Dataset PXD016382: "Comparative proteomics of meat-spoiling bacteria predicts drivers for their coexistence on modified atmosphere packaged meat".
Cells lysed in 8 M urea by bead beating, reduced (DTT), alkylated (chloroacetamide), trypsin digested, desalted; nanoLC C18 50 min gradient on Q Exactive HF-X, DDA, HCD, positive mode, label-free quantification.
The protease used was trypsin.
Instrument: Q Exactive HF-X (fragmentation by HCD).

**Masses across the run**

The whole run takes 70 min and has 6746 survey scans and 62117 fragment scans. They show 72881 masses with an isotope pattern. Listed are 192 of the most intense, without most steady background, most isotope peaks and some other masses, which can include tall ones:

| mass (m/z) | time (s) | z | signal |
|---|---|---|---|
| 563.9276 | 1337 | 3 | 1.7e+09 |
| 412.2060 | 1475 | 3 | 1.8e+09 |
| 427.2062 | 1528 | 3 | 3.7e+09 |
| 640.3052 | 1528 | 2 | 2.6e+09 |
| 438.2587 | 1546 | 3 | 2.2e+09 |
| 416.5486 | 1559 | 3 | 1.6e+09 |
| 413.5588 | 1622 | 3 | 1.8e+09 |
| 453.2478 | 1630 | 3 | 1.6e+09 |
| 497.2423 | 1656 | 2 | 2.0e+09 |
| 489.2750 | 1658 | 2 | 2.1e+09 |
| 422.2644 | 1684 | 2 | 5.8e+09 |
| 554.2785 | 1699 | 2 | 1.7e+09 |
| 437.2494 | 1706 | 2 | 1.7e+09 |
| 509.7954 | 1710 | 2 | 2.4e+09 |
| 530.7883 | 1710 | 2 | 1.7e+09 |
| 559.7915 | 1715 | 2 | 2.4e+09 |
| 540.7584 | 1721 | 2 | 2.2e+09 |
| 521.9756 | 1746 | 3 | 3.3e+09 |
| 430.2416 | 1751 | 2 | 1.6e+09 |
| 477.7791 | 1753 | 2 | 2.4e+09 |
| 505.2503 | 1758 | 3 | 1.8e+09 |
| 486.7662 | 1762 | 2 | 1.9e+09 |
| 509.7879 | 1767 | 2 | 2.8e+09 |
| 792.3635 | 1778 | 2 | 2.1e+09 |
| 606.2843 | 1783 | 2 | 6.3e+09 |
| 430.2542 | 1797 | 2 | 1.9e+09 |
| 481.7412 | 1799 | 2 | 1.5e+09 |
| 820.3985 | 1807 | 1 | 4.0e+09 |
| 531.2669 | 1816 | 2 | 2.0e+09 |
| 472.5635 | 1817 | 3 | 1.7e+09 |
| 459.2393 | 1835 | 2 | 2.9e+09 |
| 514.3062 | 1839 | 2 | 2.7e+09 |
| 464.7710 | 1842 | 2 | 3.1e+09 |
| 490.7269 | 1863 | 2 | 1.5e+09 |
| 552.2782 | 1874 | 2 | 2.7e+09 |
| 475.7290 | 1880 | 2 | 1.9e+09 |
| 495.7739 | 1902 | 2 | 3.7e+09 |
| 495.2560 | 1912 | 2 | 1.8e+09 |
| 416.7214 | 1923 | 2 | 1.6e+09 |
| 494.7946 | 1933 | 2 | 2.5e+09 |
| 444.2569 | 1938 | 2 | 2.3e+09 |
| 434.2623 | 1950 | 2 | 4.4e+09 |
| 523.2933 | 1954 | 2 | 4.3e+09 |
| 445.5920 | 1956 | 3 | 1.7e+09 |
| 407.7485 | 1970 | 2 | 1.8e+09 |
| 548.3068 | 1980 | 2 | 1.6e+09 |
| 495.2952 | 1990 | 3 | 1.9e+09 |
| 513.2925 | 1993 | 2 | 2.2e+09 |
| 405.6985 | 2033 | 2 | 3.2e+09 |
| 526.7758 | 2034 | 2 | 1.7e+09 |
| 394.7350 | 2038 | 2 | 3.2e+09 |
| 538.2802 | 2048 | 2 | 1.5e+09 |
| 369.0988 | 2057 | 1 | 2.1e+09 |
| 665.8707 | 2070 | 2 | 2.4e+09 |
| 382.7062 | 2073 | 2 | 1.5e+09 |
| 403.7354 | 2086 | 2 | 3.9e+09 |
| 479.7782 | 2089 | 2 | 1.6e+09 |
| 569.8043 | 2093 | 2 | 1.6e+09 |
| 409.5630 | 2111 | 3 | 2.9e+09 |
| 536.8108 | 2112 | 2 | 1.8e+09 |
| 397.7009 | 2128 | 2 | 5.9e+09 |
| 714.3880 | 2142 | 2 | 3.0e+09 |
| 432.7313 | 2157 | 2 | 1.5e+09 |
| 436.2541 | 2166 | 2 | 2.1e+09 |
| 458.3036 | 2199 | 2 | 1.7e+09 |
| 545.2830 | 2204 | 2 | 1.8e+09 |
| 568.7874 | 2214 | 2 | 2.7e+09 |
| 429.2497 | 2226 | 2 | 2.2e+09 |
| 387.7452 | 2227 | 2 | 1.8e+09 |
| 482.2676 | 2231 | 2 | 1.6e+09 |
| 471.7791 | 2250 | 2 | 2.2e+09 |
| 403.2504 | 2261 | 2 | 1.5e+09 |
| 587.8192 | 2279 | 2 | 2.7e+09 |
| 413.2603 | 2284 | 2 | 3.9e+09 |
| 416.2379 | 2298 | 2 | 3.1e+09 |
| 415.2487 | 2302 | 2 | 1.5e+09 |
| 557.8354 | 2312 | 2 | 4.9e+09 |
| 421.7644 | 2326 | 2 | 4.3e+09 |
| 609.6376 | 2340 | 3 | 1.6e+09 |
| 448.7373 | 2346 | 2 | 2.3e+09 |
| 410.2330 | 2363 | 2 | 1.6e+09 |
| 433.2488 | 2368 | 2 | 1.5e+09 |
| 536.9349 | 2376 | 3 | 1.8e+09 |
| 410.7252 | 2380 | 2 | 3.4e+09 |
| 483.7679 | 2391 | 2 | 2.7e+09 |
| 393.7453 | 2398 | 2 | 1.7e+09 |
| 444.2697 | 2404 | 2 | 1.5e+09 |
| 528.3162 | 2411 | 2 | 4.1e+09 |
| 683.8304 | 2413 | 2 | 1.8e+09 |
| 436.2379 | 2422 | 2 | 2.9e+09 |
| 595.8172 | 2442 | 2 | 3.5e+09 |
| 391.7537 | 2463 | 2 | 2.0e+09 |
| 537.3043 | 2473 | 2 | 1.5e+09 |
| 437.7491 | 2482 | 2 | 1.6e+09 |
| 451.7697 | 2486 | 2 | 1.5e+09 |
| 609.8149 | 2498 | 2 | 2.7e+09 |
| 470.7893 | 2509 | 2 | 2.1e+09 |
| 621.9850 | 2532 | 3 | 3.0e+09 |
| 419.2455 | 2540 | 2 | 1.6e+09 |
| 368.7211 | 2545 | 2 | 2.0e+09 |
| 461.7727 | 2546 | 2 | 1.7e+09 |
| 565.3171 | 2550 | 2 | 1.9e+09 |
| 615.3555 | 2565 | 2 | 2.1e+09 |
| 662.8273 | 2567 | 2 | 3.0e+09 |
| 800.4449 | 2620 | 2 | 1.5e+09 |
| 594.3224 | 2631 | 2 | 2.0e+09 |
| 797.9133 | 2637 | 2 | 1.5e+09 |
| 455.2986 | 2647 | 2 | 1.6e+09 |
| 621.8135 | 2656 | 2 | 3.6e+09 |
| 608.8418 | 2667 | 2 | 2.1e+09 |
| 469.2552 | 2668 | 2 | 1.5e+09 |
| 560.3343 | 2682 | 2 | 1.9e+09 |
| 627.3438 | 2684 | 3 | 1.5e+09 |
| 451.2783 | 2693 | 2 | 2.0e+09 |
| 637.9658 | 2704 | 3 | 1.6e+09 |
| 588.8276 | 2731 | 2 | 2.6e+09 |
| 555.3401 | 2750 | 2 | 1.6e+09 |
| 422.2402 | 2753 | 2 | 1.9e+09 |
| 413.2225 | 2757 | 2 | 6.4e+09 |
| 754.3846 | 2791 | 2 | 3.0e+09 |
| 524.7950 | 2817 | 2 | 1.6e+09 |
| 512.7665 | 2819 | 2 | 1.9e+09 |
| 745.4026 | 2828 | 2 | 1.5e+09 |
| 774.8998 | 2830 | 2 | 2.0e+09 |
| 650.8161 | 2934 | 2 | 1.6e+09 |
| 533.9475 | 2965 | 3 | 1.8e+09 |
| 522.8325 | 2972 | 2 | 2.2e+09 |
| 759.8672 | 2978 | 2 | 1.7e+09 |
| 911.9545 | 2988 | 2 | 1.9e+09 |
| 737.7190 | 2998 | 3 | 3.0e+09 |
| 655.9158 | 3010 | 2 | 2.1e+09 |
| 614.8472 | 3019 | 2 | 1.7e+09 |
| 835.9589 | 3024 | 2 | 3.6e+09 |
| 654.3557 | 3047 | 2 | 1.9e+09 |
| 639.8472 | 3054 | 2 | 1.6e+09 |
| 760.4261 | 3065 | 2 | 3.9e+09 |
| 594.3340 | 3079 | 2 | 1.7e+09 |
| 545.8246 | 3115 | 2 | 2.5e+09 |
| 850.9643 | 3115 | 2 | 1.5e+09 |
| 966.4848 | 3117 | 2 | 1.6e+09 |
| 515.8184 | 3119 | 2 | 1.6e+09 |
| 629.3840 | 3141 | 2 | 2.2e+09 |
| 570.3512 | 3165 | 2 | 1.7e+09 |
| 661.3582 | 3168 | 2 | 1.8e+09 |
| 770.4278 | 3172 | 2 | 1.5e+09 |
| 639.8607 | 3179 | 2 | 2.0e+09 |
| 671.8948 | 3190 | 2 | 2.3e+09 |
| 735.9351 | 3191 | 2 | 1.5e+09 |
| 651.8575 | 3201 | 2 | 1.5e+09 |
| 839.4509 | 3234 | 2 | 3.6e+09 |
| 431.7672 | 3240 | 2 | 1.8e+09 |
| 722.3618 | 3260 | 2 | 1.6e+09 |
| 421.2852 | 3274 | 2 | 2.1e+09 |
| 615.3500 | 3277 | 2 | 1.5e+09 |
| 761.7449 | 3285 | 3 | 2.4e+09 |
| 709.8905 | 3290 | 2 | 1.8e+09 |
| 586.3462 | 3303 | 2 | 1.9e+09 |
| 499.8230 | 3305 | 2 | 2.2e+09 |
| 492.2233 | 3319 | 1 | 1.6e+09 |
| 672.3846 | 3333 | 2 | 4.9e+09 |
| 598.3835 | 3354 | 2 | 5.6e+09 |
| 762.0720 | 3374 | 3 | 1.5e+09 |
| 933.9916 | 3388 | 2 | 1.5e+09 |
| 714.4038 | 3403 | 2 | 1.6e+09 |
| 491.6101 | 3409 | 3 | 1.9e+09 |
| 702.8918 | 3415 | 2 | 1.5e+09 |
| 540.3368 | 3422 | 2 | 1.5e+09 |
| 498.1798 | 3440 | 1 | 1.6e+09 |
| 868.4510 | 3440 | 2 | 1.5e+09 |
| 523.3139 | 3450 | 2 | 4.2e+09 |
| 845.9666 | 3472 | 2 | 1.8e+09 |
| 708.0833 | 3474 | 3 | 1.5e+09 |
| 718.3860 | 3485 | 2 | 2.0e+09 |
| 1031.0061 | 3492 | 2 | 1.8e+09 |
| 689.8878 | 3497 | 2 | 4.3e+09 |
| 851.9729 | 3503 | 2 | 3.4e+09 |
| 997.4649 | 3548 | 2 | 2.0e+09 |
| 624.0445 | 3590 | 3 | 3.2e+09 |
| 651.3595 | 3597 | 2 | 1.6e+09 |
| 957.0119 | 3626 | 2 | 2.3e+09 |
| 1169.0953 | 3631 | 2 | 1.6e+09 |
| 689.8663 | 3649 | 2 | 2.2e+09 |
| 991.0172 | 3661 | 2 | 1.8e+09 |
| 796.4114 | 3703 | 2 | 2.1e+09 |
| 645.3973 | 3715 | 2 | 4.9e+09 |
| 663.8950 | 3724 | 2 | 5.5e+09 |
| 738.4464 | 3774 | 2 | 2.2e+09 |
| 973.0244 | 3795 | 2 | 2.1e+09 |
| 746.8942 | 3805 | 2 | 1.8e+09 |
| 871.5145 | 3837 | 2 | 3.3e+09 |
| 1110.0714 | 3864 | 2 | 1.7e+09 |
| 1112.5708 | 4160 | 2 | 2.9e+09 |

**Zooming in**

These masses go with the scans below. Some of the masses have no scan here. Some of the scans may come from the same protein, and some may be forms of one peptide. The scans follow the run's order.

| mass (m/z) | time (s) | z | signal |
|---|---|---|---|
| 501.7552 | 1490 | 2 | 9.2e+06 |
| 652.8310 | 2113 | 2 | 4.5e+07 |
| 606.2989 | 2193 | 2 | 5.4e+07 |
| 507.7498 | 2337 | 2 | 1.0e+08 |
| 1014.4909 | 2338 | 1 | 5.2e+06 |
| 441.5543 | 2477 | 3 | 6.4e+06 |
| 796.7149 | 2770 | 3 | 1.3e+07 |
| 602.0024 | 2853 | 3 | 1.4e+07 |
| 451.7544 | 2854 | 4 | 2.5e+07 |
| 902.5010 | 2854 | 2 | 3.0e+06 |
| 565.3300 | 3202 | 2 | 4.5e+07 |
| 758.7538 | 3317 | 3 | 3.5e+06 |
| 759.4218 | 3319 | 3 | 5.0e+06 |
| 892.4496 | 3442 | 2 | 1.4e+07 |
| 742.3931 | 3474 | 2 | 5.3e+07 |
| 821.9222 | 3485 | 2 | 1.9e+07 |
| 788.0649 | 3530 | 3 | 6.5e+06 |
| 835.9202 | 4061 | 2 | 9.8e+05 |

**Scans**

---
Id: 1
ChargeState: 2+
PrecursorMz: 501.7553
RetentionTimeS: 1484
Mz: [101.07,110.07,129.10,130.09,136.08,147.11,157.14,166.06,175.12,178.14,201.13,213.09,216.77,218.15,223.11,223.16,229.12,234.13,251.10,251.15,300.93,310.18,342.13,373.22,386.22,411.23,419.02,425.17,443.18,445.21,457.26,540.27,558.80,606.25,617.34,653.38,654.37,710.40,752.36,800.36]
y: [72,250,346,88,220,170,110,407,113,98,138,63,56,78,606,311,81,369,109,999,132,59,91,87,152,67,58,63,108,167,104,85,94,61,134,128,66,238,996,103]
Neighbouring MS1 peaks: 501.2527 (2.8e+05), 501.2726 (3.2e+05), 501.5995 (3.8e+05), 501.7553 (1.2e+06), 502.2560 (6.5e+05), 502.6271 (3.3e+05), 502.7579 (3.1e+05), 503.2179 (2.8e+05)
Rank 1: LHPDETYK (confident)
Peak annotations:
  110.07 H immonium
  129.10 y(1)-H2O
  130.09 y(1)-NH3
  136.08 Y immonium
  147.11 y(1)
  213.09 int PD
  223.11 b(4)-H2O^2+
  223.16 a(2)
  251.15 b(2)
  310.18 y(2)
  342.13 int PDE
  411.23 y(3)
  443.18 int PDET
  445.21 y(7)^2+
  540.27 y(4)
  606.25 int PDETY
  752.36 y(6)

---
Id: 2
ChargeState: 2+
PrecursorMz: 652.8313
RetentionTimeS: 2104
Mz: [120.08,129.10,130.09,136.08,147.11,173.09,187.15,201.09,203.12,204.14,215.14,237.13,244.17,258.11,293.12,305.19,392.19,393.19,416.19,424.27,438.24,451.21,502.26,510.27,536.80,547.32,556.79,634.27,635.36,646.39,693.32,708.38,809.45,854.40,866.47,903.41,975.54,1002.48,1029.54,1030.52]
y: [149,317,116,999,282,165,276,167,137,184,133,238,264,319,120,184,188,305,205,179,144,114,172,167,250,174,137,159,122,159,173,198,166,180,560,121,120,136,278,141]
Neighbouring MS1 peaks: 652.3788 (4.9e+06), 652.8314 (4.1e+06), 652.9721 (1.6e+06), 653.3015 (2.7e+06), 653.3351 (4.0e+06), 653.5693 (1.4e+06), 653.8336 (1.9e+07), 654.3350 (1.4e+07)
Rank 1: SSTYGYVTTTPK (confident)
Peak annotations:
  129.10 y(1)-H2O
  130.09 y(1)-NH3
  136.08 Y immonium
  147.11 y(1)
  244.17 y(2)
  258.11 b(3)-H2O
  547.32 y(5)
  556.79 y(10)-H2O^2+
  646.39 y(6)
  809.45 y(7)
  866.47 y(8)
  1029.54 y(9)

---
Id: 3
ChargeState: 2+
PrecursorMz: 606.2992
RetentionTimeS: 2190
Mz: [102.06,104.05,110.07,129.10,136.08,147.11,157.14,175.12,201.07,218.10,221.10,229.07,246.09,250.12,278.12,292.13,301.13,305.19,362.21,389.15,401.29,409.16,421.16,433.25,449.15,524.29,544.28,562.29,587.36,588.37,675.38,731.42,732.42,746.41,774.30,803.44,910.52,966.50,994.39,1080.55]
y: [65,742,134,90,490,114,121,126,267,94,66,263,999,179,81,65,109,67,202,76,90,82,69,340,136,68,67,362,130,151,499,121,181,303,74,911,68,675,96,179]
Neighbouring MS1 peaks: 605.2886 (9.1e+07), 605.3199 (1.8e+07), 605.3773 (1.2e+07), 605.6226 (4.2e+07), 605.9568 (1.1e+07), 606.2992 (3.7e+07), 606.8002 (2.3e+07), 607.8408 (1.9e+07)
Rank 1: MNYGAIEAGGTK (confident)
Peak annotations:
  102.06 E immonium
  104.05 M immonium
  129.10 y(1)-H2O
  136.08 Y immonium
  147.11 y(1)
  218.10 a(2)
  221.10 int YG
  229.07 b(2)-NH3
  246.09 b(2)
  250.12 int NY-CO
  278.12 int NY
  292.13 int YGA
  305.19 y(3)
  362.21 y(4)
  409.16 b(3)
  433.25 y(5)
  449.15 b(4)-NH3
  544.28 y(6)-H2O
  562.29 y(6)
  675.38 y(7)
  746.41 y(8)
  803.44 y(9)
  966.50 y(10)
  1080.55 y(11)

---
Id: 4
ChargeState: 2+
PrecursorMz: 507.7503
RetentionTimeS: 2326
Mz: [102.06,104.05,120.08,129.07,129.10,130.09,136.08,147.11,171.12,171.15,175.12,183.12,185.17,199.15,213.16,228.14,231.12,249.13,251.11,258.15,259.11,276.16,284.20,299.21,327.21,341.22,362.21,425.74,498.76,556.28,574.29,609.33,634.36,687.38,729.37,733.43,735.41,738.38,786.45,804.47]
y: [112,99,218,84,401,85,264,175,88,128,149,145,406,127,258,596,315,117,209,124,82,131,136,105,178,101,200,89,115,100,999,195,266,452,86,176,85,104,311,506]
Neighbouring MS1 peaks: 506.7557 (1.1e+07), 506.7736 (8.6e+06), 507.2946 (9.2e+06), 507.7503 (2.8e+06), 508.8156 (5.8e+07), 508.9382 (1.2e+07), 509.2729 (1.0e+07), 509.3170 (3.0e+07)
Rank 1: EFEGYIEK (confident)
Peak annotations:
  102.06 a(1)
  120.08 F immonium
  130.09 y(1)-NH3
  136.08 Y immonium
  147.11 y(1)
  249.13 a(2)
  258.15 y(2)-H2O
  259.11 b(2)-H2O
  276.16 y(2)
  609.33 y(5)
  738.38 y(6)

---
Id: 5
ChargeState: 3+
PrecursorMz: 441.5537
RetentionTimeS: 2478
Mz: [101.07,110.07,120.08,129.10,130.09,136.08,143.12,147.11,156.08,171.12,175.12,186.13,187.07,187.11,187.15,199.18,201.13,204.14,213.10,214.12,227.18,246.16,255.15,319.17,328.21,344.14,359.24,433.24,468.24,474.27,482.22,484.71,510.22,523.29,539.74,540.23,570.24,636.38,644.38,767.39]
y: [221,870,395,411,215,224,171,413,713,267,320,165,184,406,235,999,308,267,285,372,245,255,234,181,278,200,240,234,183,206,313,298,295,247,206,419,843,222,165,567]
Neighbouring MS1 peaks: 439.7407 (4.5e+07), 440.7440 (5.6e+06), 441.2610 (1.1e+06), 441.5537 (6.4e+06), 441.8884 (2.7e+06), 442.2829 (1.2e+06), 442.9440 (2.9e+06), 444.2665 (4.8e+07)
Rank 1: LLQGFGHPEMGH (confident)
Peak annotations:
  101.07 Q immonium
  110.07 H immonium
  120.08 F immonium
  156.08 y(1)
  199.18 a(2)
  213.10 y(2)
  227.18 b(2)
  344.14 y(3)
  484.71 y(9)^2+
  539.74 y(10)-H2O^2+
  540.23 y(10)-NH3^2+
  570.24 y(5)

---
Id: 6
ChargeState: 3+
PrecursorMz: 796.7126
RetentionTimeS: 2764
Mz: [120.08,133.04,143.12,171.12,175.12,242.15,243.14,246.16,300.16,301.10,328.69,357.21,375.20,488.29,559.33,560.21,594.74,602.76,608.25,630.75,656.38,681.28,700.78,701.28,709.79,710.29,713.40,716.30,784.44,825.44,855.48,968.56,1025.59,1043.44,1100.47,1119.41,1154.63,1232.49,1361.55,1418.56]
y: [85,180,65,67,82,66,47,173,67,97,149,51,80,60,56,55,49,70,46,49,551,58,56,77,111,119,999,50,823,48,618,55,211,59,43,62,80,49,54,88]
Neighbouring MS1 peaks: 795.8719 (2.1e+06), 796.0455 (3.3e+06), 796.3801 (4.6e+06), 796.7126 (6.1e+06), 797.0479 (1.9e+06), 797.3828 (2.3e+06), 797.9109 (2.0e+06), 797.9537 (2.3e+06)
Rank 1: GTC(cam)PYHENC(cam)LEGLAAGPAIEAR at M+2 (confident)
Peak annotations:
  133.04 C(cam) immonium
  143.12 int GL-CO
  171.12 int GL
  175.12 y(1)
  242.15 int GLA
  243.14 int LE
  246.16 y(2)
  300.16 int LEG
  301.10 b(3)-H2O
  328.69 y(6)^2+
  357.21 y(7)^2+
  375.20 y(3)
  488.29 y(4)
  559.33 y(5)
  560.21 b(9)^2+
  608.25 b(10)-NH3^2+
  656.38 y(6)
  681.28 b(11)^2+
  700.78 b(12)-H2O^2+
  701.28 b(12)-H2O^2+ M+1
  709.79 b(12)^2+
  710.29 b(12)^2+ M+1
  713.40 y(7)
  716.30 b(6)
  784.44 y(8)
  855.48 y(9)
  968.56 y(10)
  1025.59 y(11)
  1119.41 b(9)
  1154.63 y(12)
  1232.49 b(10)
  1361.55 b(11)
  1418.56 b(12)

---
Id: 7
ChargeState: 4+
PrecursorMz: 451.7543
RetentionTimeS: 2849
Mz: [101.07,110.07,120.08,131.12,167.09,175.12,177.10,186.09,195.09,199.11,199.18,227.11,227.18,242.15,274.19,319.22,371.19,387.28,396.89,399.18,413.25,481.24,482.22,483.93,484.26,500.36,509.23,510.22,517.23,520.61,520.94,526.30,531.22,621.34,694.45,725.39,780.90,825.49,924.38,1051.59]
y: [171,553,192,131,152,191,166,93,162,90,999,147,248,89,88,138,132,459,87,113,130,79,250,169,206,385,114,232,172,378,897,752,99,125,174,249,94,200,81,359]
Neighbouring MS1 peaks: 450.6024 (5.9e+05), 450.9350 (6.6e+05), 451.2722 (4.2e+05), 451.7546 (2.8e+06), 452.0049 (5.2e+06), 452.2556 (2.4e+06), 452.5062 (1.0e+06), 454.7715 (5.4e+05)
Compared with scan 5, this peptide measures about 481.35 Da heavier. Shared peaks include scan 5's b(2). Moved by the same mass, divided by the ion's charge: scan 5's y(2) to 694.45 (y(6) here), y(3) to 825.49 (y(7) here), y(5) to 1051.59 (y(9) here), y(9)^2+ to 725.39 (y(13)^2+ here).
Rank 1: LLQGFGHPEMGHILVR (confident)
Peak annotations:
  101.07 Q immonium
  110.07 H immonium
  120.08 F immonium
  167.09 int GH-CO
  175.12 y(1)
  186.09 int QG
  195.09 int GH
  199.11 int PE-CO
  199.18 a(2)
  227.11 int PE
  227.18 b(2)
  242.15 int LQ
  274.19 y(2)
  319.22 y(5)^2+
  387.28 y(3)
  396.89 y(10)^3+
  399.18 int GFGH
  413.25 y(7)^2+
  483.93 y(13)^3+
  484.26 y(13)^3+ M+1
  500.36 y(4)
  526.30 y(9)^2+
  694.45 y(6)
  725.39 y(13)^2+
  780.90 y(14)-NH3^2+
  825.49 y(7)
  1051.59 y(9)

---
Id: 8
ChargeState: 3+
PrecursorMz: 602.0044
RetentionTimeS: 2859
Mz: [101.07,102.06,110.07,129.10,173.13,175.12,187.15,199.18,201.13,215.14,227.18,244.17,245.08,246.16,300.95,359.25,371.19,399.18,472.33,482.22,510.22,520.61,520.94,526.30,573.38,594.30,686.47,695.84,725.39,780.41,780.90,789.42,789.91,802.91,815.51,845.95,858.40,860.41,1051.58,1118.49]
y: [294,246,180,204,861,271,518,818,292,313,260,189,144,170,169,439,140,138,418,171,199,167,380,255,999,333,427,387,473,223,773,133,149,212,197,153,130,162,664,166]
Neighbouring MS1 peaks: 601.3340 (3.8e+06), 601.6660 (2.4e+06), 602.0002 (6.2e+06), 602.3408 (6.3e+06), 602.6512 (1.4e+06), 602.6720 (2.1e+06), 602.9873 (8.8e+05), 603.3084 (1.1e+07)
The same neutral mass as scan 7, in a different charge state and at about the same time. The peaks in common include that scan's b(2), y(1), y(9), y(9)^2+ and y(13)^2+.
Rank 1: LLQGFGHPEMGHILVR (fairly confident)
Peak annotations:
  101.07 Q immonium
  102.06 E immonium
  110.07 H immonium
  175.12 y(1)
  199.18 a(2)
  227.18 b(2)
  399.18 int GFGH
  526.30 y(9)^2+
  725.39 y(13)^2+
  780.41 y(14)-H2O^2+
  780.90 y(14)-NH3^2+
  789.42 y(14)^2+
  845.95 y(15)^2+
  1051.58 y(9)
Likely interfering peptide: TGKELSEDEELTILAR/3 at m/z 601.99, with y(2) 246.16, y(3) 359.25, y(4) 472.33, y(5) 573.38, y(6) 686.47, y(7) 815.51, b(8) 860.41, b(10) 1118.49

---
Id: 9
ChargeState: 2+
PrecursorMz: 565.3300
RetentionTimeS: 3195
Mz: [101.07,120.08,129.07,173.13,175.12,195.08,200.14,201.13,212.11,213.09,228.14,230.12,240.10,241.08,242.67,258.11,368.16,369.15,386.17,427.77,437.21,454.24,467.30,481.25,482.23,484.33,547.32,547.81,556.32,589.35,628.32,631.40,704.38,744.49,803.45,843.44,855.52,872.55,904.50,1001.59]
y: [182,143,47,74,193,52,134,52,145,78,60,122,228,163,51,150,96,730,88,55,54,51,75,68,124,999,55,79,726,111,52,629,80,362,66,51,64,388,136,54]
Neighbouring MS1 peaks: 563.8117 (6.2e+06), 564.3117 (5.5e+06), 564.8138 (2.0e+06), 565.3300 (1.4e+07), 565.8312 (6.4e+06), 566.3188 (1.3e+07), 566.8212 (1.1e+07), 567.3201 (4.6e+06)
Rank 1: QEQLFPLVR (confident)
Peak annotations:
  101.07 a(1)
  120.08 F immonium
  175.12 y(1)
  230.12 a(2)
  240.10 b(2)-H2O
  241.08 b(2)-NH3
  242.67 y(4)^2+
  258.11 b(2)
  368.16 b(3)-H2O
  369.15 b(3)-NH3
  386.17 b(3)
  467.30 y(4)-NH3
  481.25 b(4)-H2O
  482.23 b(4)-NH3
  484.33 y(4)
  556.32 precursor-H2O^2+
  628.32 b(5)-H2O
  631.40 y(5)
  744.49 y(6)
  855.52 y(7)-NH3
  872.55 y(7)
  1001.59 y(8)
Likely interfering peptide: NLTVDFPIGR/2 at m/z 566.32, with b(2) 228.14, y(5) 589.35, y(6) 704.38, y(7) 803.45, y(8) 904.50

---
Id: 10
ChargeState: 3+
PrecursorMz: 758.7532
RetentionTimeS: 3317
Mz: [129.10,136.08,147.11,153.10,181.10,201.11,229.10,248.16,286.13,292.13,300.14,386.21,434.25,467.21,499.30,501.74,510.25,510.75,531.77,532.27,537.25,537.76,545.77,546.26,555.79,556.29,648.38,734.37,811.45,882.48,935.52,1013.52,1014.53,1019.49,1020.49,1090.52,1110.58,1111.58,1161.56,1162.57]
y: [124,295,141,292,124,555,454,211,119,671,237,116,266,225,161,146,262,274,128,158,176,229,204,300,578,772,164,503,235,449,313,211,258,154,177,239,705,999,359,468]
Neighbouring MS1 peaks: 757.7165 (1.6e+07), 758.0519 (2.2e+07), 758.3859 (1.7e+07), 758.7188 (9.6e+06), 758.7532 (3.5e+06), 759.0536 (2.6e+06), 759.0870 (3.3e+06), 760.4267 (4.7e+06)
Rank 1: unknown

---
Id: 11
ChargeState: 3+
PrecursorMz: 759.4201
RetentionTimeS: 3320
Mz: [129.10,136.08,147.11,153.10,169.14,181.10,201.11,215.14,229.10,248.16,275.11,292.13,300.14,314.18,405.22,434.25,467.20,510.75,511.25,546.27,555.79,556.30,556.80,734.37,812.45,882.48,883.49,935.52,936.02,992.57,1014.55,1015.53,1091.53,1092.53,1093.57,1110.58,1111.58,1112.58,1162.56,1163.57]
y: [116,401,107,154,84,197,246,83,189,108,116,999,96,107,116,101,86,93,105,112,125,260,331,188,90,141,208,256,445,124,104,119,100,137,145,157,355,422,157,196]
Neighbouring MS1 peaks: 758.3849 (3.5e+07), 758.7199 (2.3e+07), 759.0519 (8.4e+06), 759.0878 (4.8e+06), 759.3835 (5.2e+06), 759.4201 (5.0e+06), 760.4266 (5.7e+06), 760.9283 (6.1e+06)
Rank 1: no confident match

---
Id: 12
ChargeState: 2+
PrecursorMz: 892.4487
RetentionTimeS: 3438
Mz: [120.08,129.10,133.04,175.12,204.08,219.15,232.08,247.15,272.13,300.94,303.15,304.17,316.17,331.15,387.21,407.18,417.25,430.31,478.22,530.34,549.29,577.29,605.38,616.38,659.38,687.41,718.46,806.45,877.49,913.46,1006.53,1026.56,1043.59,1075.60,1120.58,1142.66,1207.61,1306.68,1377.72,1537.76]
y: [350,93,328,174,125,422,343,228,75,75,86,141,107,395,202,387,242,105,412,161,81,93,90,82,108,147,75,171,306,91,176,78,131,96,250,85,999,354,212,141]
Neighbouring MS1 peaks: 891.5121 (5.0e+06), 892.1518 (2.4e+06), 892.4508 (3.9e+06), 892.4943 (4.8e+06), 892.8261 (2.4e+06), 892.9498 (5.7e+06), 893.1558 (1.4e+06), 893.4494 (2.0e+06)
Rank 1: FVC(cam)AVSNEAFEIIER (confident)
Peak annotations:
  120.08 F immonium
  133.04 C(cam) immonium
  175.12 y(1)
  204.08 int C(cam)A-CO
  219.15 a(2)
  232.08 int C(cam)A
  247.15 b(2)
  304.17 y(2)
  331.15 int VC(cam)A
  407.18 b(3)
  417.25 y(3)
  478.22 b(4)
  530.34 y(4)
  549.29 a(5)
  577.29 b(5)
  659.38 y(5)
  806.45 y(6)
  877.49 y(7)
  1006.53 y(8)
  1120.58 y(9)
  1207.61 y(10)
  1306.68 y(11)
  1377.72 y(12)
  1537.76 y(13)

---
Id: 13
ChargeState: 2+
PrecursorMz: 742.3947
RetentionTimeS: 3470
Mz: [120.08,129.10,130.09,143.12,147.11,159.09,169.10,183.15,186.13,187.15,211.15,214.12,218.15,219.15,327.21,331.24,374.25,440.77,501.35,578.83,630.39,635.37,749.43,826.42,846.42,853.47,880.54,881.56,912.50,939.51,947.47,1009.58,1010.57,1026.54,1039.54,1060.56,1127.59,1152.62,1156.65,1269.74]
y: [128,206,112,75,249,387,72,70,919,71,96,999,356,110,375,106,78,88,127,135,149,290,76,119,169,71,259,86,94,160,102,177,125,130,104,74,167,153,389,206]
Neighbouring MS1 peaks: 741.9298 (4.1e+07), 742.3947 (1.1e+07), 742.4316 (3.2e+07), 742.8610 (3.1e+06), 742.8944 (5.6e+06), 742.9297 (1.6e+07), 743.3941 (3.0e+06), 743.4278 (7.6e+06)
Rank 1: VAWTNYDFLGAVK (confident)
Peak annotations:
  120.08 F immonium
  129.10 y(1)-H2O
  130.09 y(1)-NH3
  143.12 a(2)
  147.11 y(1)
  159.09 W immonium
  374.25 y(4)
  749.43 y(7)
  912.50 y(8)
  1026.54 y(9)
  1127.59 y(10)
Likely interfering peptide: NVIFEHLEGLIAK/2 at m/z 741.93, with b(2) 214.12, y(2) 218.15, b(3) 327.21, y(3) 331.24, y(5) 501.35, y(6) 630.39, b(7) 853.47, y(8) 880.54, y(9) 1009.58, b(9) 1039.54, b(10) 1152.62, y(10) 1156.65, y(11) 1269.74

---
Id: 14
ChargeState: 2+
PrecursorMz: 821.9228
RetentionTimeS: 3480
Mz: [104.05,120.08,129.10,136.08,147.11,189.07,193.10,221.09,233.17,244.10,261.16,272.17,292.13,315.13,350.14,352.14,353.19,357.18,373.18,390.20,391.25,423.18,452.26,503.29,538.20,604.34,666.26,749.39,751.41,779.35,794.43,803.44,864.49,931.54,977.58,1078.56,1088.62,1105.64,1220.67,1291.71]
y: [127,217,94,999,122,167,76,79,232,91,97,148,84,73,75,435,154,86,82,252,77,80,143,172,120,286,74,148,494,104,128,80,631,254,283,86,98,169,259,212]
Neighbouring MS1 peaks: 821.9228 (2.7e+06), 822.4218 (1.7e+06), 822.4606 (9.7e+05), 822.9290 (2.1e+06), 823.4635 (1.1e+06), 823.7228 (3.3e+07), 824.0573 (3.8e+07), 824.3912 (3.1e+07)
Rank 1: MGYADQIIFTLNEK (confident)
Peak annotations:
  104.05 M immonium
  120.08 F immonium
  129.10 y(1)-H2O
  136.08 Y immonium
  147.11 y(1)
  189.07 b(2)
  193.10 int GY-CO
  221.09 int GY
  233.17 int IF-CO
  244.10 int DQ
  261.16 int IF
  292.13 int GYA
  315.13 int ADQ
  350.14 int YAD
  352.14 b(3)
  373.18 y(3)-NH3
  390.20 y(3)
  423.18 b(4)
  503.29 y(4)
  538.20 b(5)
  604.34 y(5)
  666.26 b(6)
  751.41 y(6)
  779.35 b(7)
  864.49 y(7)
  977.58 y(8)
  1088.62 y(9)-NH3
  1105.64 y(9)
  1220.67 y(10)
  1291.71 y(11)

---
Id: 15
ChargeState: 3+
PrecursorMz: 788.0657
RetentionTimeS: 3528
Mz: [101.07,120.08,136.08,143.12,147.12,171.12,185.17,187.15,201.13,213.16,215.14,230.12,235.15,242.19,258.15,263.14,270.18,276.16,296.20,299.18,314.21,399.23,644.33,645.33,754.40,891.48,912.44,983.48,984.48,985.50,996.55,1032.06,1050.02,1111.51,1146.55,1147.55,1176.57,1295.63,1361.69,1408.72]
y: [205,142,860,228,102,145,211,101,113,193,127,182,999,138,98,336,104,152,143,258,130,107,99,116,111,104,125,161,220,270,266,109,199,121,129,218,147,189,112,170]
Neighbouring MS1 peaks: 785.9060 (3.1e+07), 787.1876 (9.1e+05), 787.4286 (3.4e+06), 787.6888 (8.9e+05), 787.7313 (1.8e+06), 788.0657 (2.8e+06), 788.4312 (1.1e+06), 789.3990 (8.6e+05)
Rank 1: VYEN(deam)SFLVIALNSDKEFDEK at M+1 (fairly confident)
Peak annotations:
  120.08 F immonium
  136.08 Y immonium
  147.12 y(1)
  185.17 int LV-CO
  213.16 int LV
  235.15 a(2)
  258.15 y(2)-H2O
  263.14 b(2)
  276.16 y(2)
  299.18 int ALN
  754.40 y(13)^2+
  985.50 y(17)^2+
  1050.02 y(18)^2+
  1111.51 y(9)
  1295.63 y(11)
  1408.72 y(12)

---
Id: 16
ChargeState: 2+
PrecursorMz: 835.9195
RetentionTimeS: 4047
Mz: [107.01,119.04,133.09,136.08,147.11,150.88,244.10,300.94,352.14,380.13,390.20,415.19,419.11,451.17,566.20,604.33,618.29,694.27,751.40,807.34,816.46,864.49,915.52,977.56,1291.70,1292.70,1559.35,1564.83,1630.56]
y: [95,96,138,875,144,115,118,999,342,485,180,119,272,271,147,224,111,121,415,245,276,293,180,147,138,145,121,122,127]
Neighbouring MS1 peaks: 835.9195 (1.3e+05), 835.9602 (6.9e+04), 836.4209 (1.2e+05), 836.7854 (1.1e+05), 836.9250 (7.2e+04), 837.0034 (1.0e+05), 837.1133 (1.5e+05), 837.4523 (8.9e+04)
Against scan 14, the neutral mass is about 27.99 Da heavier. The peaks in common include that scan's y(1), y(3), y(5), y(6), y(7), y(8) and y(11). Shifted by that mass: that scan's b(3) to 380.13, b(4) to 451.17, b(5) to 566.20, b(6) to 694.27, b(7) to 807.34.
Rank 1: (fo)-MGYADQIIFTLNEK (fairly confident)
Peak annotations:
  136.08 Y immonium
  147.11 y(1)
  244.10 int DQ
  352.14 a(3)
  380.13 b(3)
  390.20 y(3)
  451.17 b(4)
  566.20 b(5)
  604.33 y(5)
  694.27 b(6)
  751.40 y(6)
  807.34 b(7)
  864.49 y(7)
  977.56 y(8)
  1291.70 y(11)
  1292.70 y(11) M+1

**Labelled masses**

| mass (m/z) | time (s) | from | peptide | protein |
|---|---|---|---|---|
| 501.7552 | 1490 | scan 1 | LHPDETYK | Fructokinase (A0A2R8A2U8) |
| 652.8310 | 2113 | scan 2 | SSTYGYVTTTPK | Fructokinase (A0A2R8A2U8) |
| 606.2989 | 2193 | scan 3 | MNYGAIEAGGTK | Fructokinase (A0A2R8A2U8) |
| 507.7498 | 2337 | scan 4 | EFEGYIEK | DUF2187 domain-containing protein (A0AAW8R8Z2) |
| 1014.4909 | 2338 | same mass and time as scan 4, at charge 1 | EFEGYIEK | DUF2187 domain-containing protein (A0AAW8R8Z2) |
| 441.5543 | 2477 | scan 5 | LLQGFGHPEMGH | Fructokinase (A0A2R8A2U8) |
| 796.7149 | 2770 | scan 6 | GTC(cam)PYHENC(cam)LEGLAAGPAIEAR at M+2 | Fructokinase (A0A2R8A2U8) |
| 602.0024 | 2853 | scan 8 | LLQGFGHPEMGHILVR | Fructokinase (A0A2R8A2U8) |
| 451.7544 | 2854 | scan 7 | LLQGFGHPEMGHILVR | Fructokinase (A0A2R8A2U8) |
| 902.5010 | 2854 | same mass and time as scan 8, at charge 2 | LLQGFGHPEMGHILVR | Fructokinase (A0A2R8A2U8) |
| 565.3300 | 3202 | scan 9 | QEQLFPLVR | Fructokinase (A0A2R8A2U8) |
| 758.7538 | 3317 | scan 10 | unlabelled | - |
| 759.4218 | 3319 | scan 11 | unlabelled | - |
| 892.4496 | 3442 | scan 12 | FVC(cam)AVSNEAFEIIER | Fructokinase (A0A2R8A2U8) |
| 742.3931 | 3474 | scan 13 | VAWTNYDFLGAVK | Fructokinase (A0A2R8A2U8) |
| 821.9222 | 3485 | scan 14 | MGYADQIIFTLNEK | DUF2187 domain-containing protein (A0AAW8R8Z2) |
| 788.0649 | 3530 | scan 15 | VYEN(deam)SFLVIALNSDKEFDEK at M+1 | DUF2187 domain-containing protein (A0AAW8R8Z2) |
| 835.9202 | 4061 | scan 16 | (fo)-MGYADQIIFTLNEK | DUF2187 domain-containing protein (A0AAW8R8Z2) |

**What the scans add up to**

- Scans 1, 2, 3, 5, 6, 7, 8, 9, 12 and 13: 9 peptides of Fructokinase (CKN69_05285, A0A2R8A2U8). These scans cover residues 1-27, 68-92, 143-188 and 235-243 of its 285 residues.
- Scans 4, 14, 15 and 16: 3 peptides of DUF2187 domain-containing protein (MX635_02940, A0AAW8R8Z2). These scans cover residues 1-42 of its 61 residues.